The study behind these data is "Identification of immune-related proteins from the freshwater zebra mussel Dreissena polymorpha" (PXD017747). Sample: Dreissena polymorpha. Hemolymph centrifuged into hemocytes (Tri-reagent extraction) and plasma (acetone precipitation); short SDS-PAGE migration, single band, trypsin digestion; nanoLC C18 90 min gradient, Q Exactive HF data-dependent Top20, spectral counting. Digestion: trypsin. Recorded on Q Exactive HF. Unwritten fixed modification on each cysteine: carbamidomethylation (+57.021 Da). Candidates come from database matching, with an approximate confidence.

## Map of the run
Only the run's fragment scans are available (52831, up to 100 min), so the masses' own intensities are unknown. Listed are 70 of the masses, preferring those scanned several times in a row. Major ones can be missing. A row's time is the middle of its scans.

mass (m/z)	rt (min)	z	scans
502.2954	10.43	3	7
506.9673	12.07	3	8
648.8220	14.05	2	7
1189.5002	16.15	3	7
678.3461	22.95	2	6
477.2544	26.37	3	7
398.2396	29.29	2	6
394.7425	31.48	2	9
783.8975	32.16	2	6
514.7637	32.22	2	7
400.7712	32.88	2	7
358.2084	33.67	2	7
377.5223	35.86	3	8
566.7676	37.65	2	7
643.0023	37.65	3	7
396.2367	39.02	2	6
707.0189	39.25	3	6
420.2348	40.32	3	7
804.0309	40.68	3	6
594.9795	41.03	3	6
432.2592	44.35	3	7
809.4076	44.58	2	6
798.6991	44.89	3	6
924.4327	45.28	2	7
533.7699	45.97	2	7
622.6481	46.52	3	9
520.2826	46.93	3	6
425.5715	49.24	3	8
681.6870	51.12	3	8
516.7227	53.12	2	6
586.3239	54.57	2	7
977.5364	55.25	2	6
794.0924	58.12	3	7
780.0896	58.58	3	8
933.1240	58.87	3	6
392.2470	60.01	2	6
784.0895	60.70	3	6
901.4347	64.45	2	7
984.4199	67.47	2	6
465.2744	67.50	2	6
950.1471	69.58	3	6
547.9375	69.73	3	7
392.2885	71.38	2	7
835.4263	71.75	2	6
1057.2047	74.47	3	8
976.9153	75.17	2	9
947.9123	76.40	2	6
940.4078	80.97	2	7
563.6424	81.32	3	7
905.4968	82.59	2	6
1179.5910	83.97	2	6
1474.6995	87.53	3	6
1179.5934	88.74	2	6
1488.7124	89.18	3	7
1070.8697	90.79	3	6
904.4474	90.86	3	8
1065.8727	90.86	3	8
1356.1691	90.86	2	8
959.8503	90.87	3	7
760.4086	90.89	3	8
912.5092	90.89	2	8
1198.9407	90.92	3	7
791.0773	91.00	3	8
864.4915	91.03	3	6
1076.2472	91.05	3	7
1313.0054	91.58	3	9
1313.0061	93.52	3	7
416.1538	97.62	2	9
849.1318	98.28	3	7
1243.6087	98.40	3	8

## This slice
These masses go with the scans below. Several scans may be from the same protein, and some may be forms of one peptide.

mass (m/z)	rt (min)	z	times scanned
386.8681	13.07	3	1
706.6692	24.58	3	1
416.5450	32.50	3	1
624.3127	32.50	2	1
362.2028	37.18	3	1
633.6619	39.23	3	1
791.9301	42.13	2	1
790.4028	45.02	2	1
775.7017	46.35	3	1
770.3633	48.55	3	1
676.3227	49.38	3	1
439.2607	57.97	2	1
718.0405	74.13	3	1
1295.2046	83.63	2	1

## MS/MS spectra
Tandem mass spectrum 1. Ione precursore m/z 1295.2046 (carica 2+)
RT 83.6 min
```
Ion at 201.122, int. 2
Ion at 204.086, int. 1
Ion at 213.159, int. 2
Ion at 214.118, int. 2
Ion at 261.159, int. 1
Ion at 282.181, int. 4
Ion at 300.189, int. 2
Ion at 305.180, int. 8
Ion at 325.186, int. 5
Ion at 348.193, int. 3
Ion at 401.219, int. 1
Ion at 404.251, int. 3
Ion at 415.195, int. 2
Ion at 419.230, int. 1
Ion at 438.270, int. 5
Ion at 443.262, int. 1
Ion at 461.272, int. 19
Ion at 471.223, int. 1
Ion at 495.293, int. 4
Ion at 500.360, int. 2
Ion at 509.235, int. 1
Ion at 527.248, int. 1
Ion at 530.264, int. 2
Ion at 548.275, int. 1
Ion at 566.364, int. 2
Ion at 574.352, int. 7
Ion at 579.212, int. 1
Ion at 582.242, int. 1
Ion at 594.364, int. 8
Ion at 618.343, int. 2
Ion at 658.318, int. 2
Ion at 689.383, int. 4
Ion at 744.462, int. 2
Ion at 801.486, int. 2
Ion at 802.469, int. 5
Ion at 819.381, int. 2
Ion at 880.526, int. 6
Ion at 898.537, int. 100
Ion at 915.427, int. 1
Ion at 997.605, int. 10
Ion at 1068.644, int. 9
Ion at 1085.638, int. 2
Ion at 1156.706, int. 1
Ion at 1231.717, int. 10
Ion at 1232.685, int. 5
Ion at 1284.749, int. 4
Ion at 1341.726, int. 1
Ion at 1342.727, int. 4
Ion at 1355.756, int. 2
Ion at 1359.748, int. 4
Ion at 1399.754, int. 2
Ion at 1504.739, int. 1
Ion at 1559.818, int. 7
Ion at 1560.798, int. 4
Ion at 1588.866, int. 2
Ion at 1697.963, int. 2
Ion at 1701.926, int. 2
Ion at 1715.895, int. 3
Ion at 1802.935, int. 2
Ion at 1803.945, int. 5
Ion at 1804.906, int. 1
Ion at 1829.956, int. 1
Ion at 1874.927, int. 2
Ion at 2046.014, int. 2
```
Top hit: LFSINISHQFDHRVVNFTVKGK with an M+3 precursor
Estimated probability: 0.50
Alternatives: LFSIN[Deamidated]ISHQFDHRVVNFTVKGK with an M+2 precursor, 0.10; something else, 0.40
A deamidated peptide is hard to tell from a heavier isotope of the unmodified one.
Fragment annotation, assuming the first:
b4	461.272
y11	1284.749
b3	348.193
y12	1399.754
b2	261.159
b4-H2O	443.262

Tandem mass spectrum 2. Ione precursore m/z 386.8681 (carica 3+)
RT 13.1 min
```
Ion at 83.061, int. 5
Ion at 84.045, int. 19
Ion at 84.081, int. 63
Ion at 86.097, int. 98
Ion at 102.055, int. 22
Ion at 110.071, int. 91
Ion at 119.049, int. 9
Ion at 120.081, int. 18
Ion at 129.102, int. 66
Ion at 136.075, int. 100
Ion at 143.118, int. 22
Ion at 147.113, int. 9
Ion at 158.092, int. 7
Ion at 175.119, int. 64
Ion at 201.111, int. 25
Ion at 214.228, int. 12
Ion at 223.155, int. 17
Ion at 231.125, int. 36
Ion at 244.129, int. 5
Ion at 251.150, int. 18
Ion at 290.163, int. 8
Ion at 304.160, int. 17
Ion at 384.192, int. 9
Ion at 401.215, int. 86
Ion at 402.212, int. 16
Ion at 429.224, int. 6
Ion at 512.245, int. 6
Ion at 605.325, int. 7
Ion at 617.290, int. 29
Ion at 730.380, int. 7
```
Top hit: YKHLSEPER
Estimated probability: 0.98
Fragment annotation:
Y immonium	136.075
L/I immonium	86.097
H immonium	110.071
y3	401.215
y1	175.119
K-NH3 immonium	84.081
y5	617.290
y3++	201.111
E immonium	102.055
E-H2O immonium	84.045
int. HL	251.150
y2	304.160
int. HL-CO	223.155
y3-NH3	384.192
y6	730.380
y1-NH3	158.092
y4-H2O	512.245
b3	429.224
y6+++	244.129

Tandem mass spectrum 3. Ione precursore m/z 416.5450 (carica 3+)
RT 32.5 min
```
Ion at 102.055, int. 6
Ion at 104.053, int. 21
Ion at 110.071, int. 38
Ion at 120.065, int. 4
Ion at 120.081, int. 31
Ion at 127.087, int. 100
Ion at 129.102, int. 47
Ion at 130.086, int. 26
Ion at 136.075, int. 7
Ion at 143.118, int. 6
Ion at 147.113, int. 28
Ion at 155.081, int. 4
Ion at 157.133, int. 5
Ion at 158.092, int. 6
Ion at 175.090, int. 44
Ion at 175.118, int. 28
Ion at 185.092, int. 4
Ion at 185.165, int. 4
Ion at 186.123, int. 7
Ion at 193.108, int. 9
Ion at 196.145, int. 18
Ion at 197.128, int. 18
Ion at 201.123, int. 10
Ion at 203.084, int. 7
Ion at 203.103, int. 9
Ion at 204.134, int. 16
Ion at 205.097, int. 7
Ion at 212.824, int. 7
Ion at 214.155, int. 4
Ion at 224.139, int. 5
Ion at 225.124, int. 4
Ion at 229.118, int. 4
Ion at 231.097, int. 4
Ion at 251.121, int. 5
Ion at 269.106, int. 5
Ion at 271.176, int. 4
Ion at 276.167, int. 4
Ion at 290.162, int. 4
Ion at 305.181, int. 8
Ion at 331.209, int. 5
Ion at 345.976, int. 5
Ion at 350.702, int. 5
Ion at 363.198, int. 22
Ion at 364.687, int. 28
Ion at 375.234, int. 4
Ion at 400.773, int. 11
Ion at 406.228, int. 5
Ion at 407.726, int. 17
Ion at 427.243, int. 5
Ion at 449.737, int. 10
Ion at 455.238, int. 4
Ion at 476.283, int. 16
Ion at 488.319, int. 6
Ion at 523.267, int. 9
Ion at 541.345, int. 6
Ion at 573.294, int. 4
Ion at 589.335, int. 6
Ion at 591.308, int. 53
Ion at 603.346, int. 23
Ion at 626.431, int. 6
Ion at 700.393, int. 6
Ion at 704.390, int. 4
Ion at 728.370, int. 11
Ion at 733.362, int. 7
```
Top hit: AMFGLHGQTTGK
Estimated probability: 0.99
Fragment annotation:
y6	591.308
y1-H2O	129.102
a2	175.090
H immonium	110.071
F immonium	120.081
y1	147.113
y7++	364.687
y1-NH3	130.086
M immonium	104.053
y2	204.134
y7	728.370
y9++	449.737
y3	305.181
y2-H2O	186.123
b2	203.084
y4	406.228
y6-H2O	573.294
int. FGLH	455.238

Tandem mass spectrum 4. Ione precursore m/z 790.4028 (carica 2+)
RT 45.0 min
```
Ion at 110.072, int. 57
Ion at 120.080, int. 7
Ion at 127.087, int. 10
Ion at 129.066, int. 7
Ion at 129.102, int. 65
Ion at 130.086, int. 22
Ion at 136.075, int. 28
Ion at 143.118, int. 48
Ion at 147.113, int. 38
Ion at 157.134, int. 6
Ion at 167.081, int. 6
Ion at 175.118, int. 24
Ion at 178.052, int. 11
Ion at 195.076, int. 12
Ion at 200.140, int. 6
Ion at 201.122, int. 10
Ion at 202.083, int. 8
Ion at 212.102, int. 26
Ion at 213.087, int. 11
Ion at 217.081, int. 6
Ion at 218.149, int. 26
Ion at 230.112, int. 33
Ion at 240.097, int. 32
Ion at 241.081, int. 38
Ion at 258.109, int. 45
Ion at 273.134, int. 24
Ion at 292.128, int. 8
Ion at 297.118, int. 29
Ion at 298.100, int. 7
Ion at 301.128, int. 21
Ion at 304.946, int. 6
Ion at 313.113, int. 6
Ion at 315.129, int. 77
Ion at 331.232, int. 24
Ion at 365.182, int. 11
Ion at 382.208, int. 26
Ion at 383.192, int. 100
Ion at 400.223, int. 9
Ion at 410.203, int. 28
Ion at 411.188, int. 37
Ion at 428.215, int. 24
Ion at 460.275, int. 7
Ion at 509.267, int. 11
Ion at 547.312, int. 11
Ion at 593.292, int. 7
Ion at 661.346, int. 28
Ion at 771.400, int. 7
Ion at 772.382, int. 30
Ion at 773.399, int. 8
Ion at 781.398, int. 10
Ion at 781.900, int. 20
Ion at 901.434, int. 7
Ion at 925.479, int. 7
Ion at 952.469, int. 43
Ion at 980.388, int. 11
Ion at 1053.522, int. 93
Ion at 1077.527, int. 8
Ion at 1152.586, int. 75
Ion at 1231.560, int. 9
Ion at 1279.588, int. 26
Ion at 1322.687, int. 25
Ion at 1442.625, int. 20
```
Top hit: QEGIVTYQNSELAK
Estimated probability: 0.99
Fragment annotation:
y9	1053.522
b3	315.129
y10	1152.586
y1-H2O	129.102
b2	258.109
y8	952.469
y1	147.113
b2-NH3	241.081
b4-NH3	411.188
a2	230.112
b2-H2O	240.097
y7-NH3	772.382
b3-H2O	297.118
y6	661.346
Y immonium	136.075
b4-H2O	410.203
y2	218.149
y12	1322.687
b4	428.215
y3	331.232
y1-NH3	130.086
parent-NH3++	781.900
y5	547.312
b5-H2O	509.267
parent-H2O++	781.398
y2-NH3	201.122
b11-H2O	1231.560
int. YQ	292.128
int. NS	202.083
y7-H2O	771.400
b8-H2O	901.434
y4	460.275
b3-NH3	298.100
int. SE	217.081
y2-H2O	200.140

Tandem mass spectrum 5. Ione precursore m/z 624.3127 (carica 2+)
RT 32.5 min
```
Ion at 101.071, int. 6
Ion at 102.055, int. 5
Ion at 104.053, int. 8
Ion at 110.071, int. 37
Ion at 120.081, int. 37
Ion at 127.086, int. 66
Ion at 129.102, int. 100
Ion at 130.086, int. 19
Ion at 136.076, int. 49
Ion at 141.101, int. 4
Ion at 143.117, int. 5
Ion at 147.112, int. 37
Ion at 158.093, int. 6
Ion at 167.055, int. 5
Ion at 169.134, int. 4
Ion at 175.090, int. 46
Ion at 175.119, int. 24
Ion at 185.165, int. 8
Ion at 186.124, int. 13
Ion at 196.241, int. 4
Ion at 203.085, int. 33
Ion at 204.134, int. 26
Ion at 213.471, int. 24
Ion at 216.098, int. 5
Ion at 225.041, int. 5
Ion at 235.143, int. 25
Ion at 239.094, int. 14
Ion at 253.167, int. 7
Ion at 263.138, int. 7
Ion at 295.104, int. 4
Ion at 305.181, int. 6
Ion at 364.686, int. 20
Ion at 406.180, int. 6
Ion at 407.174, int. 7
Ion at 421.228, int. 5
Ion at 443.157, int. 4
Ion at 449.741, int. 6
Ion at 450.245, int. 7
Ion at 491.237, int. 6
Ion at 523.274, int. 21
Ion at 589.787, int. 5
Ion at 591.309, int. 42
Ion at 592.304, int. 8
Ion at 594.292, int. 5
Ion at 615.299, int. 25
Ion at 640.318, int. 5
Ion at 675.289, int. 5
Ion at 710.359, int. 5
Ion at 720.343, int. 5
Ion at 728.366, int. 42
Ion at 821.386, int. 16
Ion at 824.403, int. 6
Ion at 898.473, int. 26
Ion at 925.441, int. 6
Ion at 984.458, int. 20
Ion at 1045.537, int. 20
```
Same neutral mass as scan 3, in a different charge state and at about the same time. Recurring here: that scan's b2, y1, y2, y3, y6, y7, y7++ and y9++.
Top hit: AMFGLHGQTTGK
Estimated probability: 0.99
Fragment annotation:
y1-H2O	129.102
a2	175.090
y7	728.366
y6	591.309
y1	147.112
F immonium	120.081
H immonium	110.071
b2	203.085
y2	204.134
y9	898.473
y10++	523.274
y10	1045.537
y7++	364.686
y1-NH3	130.086
y2-H2O	186.124
M immonium	104.053
b4	407.174
y3	305.181
Q immonium	101.071
y9++	449.741
b9-H2O	925.441
y7-H2O	710.359
y8++	421.228
Probably co-isolated: VYYTQTMQGR, charge 2, m/z 623.80; its peaks: y1 175.119, b2 263.138, y4 491.237, y6 720.343, y7 821.386, y8 984.458

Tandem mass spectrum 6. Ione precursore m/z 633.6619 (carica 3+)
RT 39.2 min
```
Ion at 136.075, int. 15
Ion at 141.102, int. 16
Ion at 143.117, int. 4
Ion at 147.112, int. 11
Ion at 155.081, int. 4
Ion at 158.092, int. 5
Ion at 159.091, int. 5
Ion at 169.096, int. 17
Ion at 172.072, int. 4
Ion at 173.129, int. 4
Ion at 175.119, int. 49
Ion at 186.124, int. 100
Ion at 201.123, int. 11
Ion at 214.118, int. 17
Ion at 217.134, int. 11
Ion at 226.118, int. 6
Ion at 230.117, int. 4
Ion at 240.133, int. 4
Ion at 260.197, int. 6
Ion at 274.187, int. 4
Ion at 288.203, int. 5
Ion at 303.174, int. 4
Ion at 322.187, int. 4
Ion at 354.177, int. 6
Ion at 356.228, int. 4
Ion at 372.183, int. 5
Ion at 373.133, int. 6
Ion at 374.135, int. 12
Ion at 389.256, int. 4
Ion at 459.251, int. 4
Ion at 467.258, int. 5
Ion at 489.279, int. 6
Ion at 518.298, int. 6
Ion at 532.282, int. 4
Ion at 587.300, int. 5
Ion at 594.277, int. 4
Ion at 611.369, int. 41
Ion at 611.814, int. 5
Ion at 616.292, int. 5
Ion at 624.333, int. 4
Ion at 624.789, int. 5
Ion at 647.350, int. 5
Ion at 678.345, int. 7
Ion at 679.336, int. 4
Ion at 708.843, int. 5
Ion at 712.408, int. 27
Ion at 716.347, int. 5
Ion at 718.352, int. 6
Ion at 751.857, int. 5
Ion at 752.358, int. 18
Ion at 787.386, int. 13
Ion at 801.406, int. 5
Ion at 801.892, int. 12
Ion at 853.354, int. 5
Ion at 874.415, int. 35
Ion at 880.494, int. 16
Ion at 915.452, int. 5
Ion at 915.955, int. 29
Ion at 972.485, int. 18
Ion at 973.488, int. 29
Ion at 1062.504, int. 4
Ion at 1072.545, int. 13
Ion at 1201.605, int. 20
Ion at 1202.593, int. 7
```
Top hit: NVEGGKIEVVSAEQHFR
Estimated probability: 0.99
Fragment annotation:
a2	186.124
y1	175.119
y7	874.415
y8	973.488
y10	1201.605
b2	214.118
y6	787.386
y9	1072.545
y5	716.347
y1-NH3	158.092
y4	587.300
y2	322.187
y3	459.251
int. GGKI	356.228

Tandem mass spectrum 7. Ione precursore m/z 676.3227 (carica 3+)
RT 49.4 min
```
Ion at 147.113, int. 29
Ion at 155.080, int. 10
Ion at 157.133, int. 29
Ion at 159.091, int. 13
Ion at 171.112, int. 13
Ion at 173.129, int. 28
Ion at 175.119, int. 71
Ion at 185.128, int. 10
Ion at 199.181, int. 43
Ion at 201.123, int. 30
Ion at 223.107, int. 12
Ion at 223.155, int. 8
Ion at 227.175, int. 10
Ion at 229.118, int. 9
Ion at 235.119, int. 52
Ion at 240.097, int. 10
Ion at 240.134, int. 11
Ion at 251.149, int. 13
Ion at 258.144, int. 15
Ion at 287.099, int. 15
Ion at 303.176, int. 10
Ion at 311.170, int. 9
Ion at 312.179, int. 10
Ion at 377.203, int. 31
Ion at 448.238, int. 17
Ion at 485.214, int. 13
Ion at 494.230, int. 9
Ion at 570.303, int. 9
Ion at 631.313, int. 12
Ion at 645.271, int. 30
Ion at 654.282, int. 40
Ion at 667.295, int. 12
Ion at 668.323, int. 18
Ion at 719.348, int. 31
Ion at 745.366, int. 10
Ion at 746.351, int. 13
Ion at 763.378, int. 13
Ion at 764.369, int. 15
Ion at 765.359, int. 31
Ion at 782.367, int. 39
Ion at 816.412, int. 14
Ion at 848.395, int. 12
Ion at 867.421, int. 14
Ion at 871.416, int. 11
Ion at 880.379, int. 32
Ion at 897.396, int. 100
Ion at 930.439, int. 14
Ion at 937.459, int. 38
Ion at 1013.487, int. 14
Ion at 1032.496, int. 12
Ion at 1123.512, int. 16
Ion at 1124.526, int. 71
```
Top hit: YSPHLFANTVDNGYATEK
Estimated probability: 0.99
Fragment annotation:
y8	897.396
y7	782.367
y3	377.203
y1	147.113
y6	668.323
y4	448.238
int. DNG	287.099
y2-H2O	258.144
b8	930.439
b7	816.412
b9-H2O	1013.487
b4	485.214
a2	223.107
b6	745.366

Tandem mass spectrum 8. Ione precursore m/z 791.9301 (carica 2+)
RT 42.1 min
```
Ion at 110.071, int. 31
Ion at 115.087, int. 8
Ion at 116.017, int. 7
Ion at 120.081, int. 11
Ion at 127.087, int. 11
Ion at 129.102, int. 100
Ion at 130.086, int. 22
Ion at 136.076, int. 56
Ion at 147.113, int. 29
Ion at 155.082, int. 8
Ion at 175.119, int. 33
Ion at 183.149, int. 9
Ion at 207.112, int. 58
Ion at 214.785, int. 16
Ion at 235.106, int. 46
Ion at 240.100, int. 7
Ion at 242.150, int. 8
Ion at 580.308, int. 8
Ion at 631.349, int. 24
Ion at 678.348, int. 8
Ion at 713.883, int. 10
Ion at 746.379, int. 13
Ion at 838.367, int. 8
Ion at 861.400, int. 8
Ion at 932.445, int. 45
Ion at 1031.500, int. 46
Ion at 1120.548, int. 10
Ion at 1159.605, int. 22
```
Top hit: GVGPIKVADDGNTLAR
Estimated probability: 0.99
Fragment annotation:
a2	129.102
y10	1031.500
y9	932.445
y1	175.119
y6	631.349
y11	1159.605
y7	746.379
int. GP-CO	127.087
y14++	713.883
y11++	580.308
y8	861.400
int. GP	155.082

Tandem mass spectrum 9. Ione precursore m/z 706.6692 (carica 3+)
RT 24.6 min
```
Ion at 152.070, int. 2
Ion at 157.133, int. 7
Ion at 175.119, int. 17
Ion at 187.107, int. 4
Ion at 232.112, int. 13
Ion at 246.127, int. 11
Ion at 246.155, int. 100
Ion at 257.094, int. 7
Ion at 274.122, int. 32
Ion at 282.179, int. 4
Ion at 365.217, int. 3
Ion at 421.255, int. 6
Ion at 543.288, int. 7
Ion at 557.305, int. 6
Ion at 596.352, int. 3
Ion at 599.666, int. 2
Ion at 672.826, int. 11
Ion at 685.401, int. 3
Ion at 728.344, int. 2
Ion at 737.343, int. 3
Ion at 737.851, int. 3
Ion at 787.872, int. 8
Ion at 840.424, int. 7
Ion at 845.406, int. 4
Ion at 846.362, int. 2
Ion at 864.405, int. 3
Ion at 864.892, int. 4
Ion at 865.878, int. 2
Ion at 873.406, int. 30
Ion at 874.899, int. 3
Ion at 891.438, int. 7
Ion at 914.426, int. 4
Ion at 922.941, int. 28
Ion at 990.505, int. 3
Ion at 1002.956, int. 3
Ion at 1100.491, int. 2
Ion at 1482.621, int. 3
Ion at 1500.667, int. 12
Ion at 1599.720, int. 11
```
Top hit: LCVGNTEGSDEDRKPVDAR
Estimated probability: 0.99
Fragment annotation:
y2	246.155
b2	274.122
y16++	873.406
y17++	922.941
y1	175.119
a2	246.127
y12++	672.826
y14++	787.872
y9++	543.288
y5	557.305
y7++	421.255
y17-NH3++	914.426
y16-NH3++	864.892
y13++ isotope	737.851
y13++	737.343
y18++	1002.956
y6	685.401
y16-H2O++	864.405
y13-H2O++	728.344

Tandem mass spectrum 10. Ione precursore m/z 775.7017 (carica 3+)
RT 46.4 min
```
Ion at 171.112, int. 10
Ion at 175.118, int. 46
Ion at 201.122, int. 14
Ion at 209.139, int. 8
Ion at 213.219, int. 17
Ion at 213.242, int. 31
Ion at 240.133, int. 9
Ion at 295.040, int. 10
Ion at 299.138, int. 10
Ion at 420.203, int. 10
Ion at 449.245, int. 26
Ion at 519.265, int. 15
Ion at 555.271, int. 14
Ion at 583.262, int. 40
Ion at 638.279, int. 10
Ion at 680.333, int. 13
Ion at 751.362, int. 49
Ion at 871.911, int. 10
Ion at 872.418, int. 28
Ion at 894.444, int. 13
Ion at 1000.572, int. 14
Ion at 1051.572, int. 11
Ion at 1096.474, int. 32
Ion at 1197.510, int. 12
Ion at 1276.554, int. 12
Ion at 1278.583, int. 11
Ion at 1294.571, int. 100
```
Top hit: M[Oxidation]AQHVPTLHPTSEELSMGGMR
Estimated probability: 0.90
Fragment annotation:
y12	1294.571
y7	751.362
y1	175.118
b5	583.262
y10	1096.474
b5-CH4SO	519.265
int. LS	201.122
a5	555.271
b8	894.444
y11	1197.510
y12-H2O	1276.554
y4	420.203
y16++	871.911
y6	638.279

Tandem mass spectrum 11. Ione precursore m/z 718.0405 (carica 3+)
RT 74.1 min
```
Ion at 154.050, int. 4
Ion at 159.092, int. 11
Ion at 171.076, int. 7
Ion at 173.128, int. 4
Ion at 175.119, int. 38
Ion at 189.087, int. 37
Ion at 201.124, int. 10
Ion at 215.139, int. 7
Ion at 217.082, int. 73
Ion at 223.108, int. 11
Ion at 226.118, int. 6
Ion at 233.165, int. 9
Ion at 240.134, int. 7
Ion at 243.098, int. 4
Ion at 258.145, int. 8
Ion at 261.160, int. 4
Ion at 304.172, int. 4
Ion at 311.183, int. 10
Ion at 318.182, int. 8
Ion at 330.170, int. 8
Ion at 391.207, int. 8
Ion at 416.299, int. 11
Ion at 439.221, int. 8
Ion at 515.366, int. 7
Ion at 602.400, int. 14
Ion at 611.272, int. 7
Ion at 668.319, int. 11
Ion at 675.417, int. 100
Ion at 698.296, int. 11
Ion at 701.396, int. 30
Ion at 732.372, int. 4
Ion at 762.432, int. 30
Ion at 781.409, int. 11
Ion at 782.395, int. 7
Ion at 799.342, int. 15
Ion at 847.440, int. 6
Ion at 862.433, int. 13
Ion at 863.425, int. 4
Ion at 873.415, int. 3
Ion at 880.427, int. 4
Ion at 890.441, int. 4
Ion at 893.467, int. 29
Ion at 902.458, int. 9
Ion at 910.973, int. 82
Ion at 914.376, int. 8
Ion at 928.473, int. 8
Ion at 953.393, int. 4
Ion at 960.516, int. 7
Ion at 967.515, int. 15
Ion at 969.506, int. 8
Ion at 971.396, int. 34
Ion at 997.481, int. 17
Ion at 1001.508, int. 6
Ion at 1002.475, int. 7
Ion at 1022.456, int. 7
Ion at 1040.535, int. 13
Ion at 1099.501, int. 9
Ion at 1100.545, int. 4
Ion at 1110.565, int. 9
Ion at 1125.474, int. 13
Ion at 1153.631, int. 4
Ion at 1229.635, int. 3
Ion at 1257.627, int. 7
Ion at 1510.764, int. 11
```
Top hit: SELPGRPMELFMCSVLKR with an M+2 precursor
Estimated probability: 0.99
Fragment annotation:
y15++	910.973
b2	217.082
y1	175.119
a2	189.087
y6	762.432
y7	893.467
b9	997.481
y16++	967.515
y5	602.400
y8	1040.535
y3	416.299
y12	1510.764
int. PGRPME	668.319
int. PGR	311.183
b10	1110.565
y15-NH3++	902.458
int. LF-CO	233.165
b3	330.170
b11	1257.627
y4	515.366
y9	1153.631
int. LF	261.160
a11	1229.635

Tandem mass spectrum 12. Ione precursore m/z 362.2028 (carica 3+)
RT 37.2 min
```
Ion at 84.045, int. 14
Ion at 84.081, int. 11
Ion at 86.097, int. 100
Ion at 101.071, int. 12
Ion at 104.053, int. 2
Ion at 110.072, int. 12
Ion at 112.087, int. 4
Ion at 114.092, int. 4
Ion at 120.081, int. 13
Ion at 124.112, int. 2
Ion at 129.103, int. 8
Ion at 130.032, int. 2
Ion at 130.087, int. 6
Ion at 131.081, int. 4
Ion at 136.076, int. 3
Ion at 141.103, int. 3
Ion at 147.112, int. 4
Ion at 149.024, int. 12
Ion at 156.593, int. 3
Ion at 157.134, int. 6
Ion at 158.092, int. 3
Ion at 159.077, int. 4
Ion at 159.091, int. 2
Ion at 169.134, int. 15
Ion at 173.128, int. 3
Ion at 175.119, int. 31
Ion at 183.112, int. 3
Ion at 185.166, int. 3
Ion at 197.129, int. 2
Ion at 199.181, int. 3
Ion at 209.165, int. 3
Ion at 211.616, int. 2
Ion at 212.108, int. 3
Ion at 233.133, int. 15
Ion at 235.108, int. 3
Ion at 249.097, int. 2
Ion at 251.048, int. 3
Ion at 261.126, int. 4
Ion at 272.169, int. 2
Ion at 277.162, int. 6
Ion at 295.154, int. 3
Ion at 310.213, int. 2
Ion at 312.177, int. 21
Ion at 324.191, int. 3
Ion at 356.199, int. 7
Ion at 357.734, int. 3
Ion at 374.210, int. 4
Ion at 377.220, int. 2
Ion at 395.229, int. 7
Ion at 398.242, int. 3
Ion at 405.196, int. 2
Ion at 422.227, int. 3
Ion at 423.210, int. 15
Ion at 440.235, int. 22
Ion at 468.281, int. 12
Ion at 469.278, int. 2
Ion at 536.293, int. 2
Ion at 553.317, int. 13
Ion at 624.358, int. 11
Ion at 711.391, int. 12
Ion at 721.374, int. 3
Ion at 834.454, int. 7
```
Top hit: VTMSLIQHR
Estimated probability: 0.98
Fragment annotation:
L/I immonium	86.097
y1	175.119
y3	440.235
y2	312.177
y3-NH3	423.210
Q-NH3 immonium	84.045
y4	553.317
H immonium	110.072
Q immonium	101.071
parent-H2O+++	356.199
y4++	277.162
R-NH3 immonium	112.087
y3-H2O	422.227
y2-NH3	295.154
a2	173.128
y3-NH3++	212.108
b2-H2O	183.112
y1-NH3	158.092
y2++	156.593
M immonium	104.053
y4-NH3	536.293
y6++	377.220

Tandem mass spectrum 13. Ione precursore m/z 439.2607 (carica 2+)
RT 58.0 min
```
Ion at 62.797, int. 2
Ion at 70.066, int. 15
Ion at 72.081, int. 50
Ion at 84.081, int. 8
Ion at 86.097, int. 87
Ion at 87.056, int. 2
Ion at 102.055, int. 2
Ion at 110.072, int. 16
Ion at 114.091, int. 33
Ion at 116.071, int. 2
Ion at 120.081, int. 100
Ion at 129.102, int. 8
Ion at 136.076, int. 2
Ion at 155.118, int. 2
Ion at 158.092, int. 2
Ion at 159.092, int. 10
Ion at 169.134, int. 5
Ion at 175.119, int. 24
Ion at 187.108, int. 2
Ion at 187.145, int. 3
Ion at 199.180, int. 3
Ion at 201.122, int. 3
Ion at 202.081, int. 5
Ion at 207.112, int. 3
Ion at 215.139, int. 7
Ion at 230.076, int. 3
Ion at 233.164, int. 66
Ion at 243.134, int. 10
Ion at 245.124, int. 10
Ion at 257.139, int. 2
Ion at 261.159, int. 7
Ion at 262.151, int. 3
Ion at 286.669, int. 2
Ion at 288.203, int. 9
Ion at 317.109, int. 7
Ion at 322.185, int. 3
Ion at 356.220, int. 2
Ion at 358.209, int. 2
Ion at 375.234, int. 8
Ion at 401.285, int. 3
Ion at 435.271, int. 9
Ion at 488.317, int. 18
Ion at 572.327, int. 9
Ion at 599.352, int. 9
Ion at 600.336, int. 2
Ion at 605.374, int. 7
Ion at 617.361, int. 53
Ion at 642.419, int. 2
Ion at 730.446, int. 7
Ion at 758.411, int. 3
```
Top hit: FIELISR
Estimated probability: 0.98
Fragment annotation:
F immonium	120.081
L/I immonium	86.097
a2	233.164
y5	617.361
y1	175.119
y4	488.317
int. IE	243.134
y2-NH3	245.124
y5-H2O	599.352
y3	375.234
b2	261.159
int. IE-CO	215.139
y6	730.446
y2	262.151
int. IS	201.122
y5-NH3	600.336
y1-NH3	158.092
int. IEL	356.220
E immonium	102.055
y3-NH3	358.209

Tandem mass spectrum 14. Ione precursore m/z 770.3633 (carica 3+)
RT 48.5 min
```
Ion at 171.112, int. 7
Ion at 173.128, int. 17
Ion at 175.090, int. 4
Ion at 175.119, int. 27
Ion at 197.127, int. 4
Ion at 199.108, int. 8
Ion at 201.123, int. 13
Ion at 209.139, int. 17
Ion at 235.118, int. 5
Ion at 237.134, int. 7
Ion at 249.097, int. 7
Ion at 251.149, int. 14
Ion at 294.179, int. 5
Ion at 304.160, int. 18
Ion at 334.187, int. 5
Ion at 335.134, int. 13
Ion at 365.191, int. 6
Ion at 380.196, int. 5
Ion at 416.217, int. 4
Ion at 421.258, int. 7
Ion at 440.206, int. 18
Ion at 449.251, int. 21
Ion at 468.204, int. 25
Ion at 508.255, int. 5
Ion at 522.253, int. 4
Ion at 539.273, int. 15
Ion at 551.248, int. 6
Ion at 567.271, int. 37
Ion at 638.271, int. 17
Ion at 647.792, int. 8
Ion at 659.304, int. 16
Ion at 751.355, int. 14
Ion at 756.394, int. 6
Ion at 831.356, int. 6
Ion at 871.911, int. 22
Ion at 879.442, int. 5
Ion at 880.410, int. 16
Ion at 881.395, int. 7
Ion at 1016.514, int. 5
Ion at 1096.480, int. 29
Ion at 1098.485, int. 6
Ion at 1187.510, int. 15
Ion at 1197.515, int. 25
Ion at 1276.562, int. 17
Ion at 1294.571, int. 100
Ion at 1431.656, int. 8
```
Compared with scan 10, this peptide measures about 16.02 Da lighter. Shared peaks include scan 10's y1, y6, y7, y10, y11, y12 and y16++.
Top hit: MAQHVPTLHPTSEELSMGGMR
Estimated probability: 0.99
Fragment annotation:
y12	1294.571
b5	567.271
y10	1096.480
y1	175.119
b4	468.204
y11	1197.515
y16++	871.911
int. PTLH	449.251
a4	440.206
int. HV-CO	209.139
y12-H2O	1276.562
y6	638.271
int. LS-CO	173.128
y8	880.410
a5	539.273
y7	751.355
int. LH	251.149
int. LS	201.123
y13	1431.656
y12++	647.792
int. PT	199.108
int. HV	237.134
int. PT-CO	171.112
int. QHV	365.191
y5	551.248
b9++	508.255
int. HP	235.118
int. HVP	334.187
a2	175.090
int. VP	197.127

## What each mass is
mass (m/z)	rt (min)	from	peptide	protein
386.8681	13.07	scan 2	YKHLSEPER	26S proteasome non-ATPase regulatory subunit 1/RPN2 N-terminal domain-containing protein (A0A9D4G390)
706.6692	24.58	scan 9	LCVGNTEGSDEDRKPVDAR	26S proteasome non-ATPase regulatory subunit 1/RPN2 N-terminal domain-containing protein (A0A9D4G390)
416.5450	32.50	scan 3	AMFGLHGQTTGK	small monomeric GTPase (A0A9D4M4X2)
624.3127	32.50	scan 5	AMFGLHGQTTGK	small monomeric GTPase (A0A9D4M4X2)
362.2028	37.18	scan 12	VTMSLIQHR	26S proteasome non-ATPase regulatory subunit 1/RPN2 N-terminal domain-containing protein (A0A9D4G390)
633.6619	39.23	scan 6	NVEGGKIEVVSAEQHFR	RRM domain-containing protein (A0A9D4DV07)
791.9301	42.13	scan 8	GVGPIKVADDGNTLAR	RRM domain-containing protein (A0A9D4DV07)
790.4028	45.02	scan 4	QEGIVTYQNSELAK	RRM domain-containing protein (A0A9D4DV07)
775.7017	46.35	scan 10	M[Oxidation]AQHVPTLHPTSEELSMGGMR	small monomeric GTPase (A0A9D4M4X2)
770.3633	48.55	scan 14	MAQHVPTLHPTSEELSMGGMR	small monomeric GTPase (A0A9D4M4X2)
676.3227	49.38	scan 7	YSPHLFANTVDNGYATEK	Adenosine deaminase (A0A9D4HYM2)
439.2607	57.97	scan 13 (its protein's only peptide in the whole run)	FIELISR	EF-hand domain-containing protein (A0A9D3Y5Y8) (rests on one peptide)
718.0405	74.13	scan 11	SELPGRPMELFMCSVLKR with an M+2 precursor	small monomeric GTPase (A0A9D4M4X2)
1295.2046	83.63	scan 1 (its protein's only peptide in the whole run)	LFSINISHQFDHRVVNFTVKGK with an M+3 precursor (only a guess)	Ig-like domain-containing protein (A0A9D3Z289), if the peptide is right (rests on one peptide)

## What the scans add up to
- Scans 2, 9 and 12: 3 peptides of 26S proteasome non-ATPase regulatory subunit 1/RPN2 N-terminal domain-containing protein (DPMN_138149, A0A9D4G390). These scans cover residues 112-130, 184-192 and 324-332 of its 622 residues.
- Scans 3, 5, 10, 11 and 14: 3 peptides of small monomeric GTPase (DPMN_032545, A0A9D4M4X2). These scans cover residues 45-65, 144-155 and 161-178 of its 193 residues.
- Scans 4, 6 and 8: 3 peptides of RRM domain-containing protein (DPMN_169641, A0A9D4DV07). These scans cover residues 41-56, 62-75 and 85-101 of its 239 residues.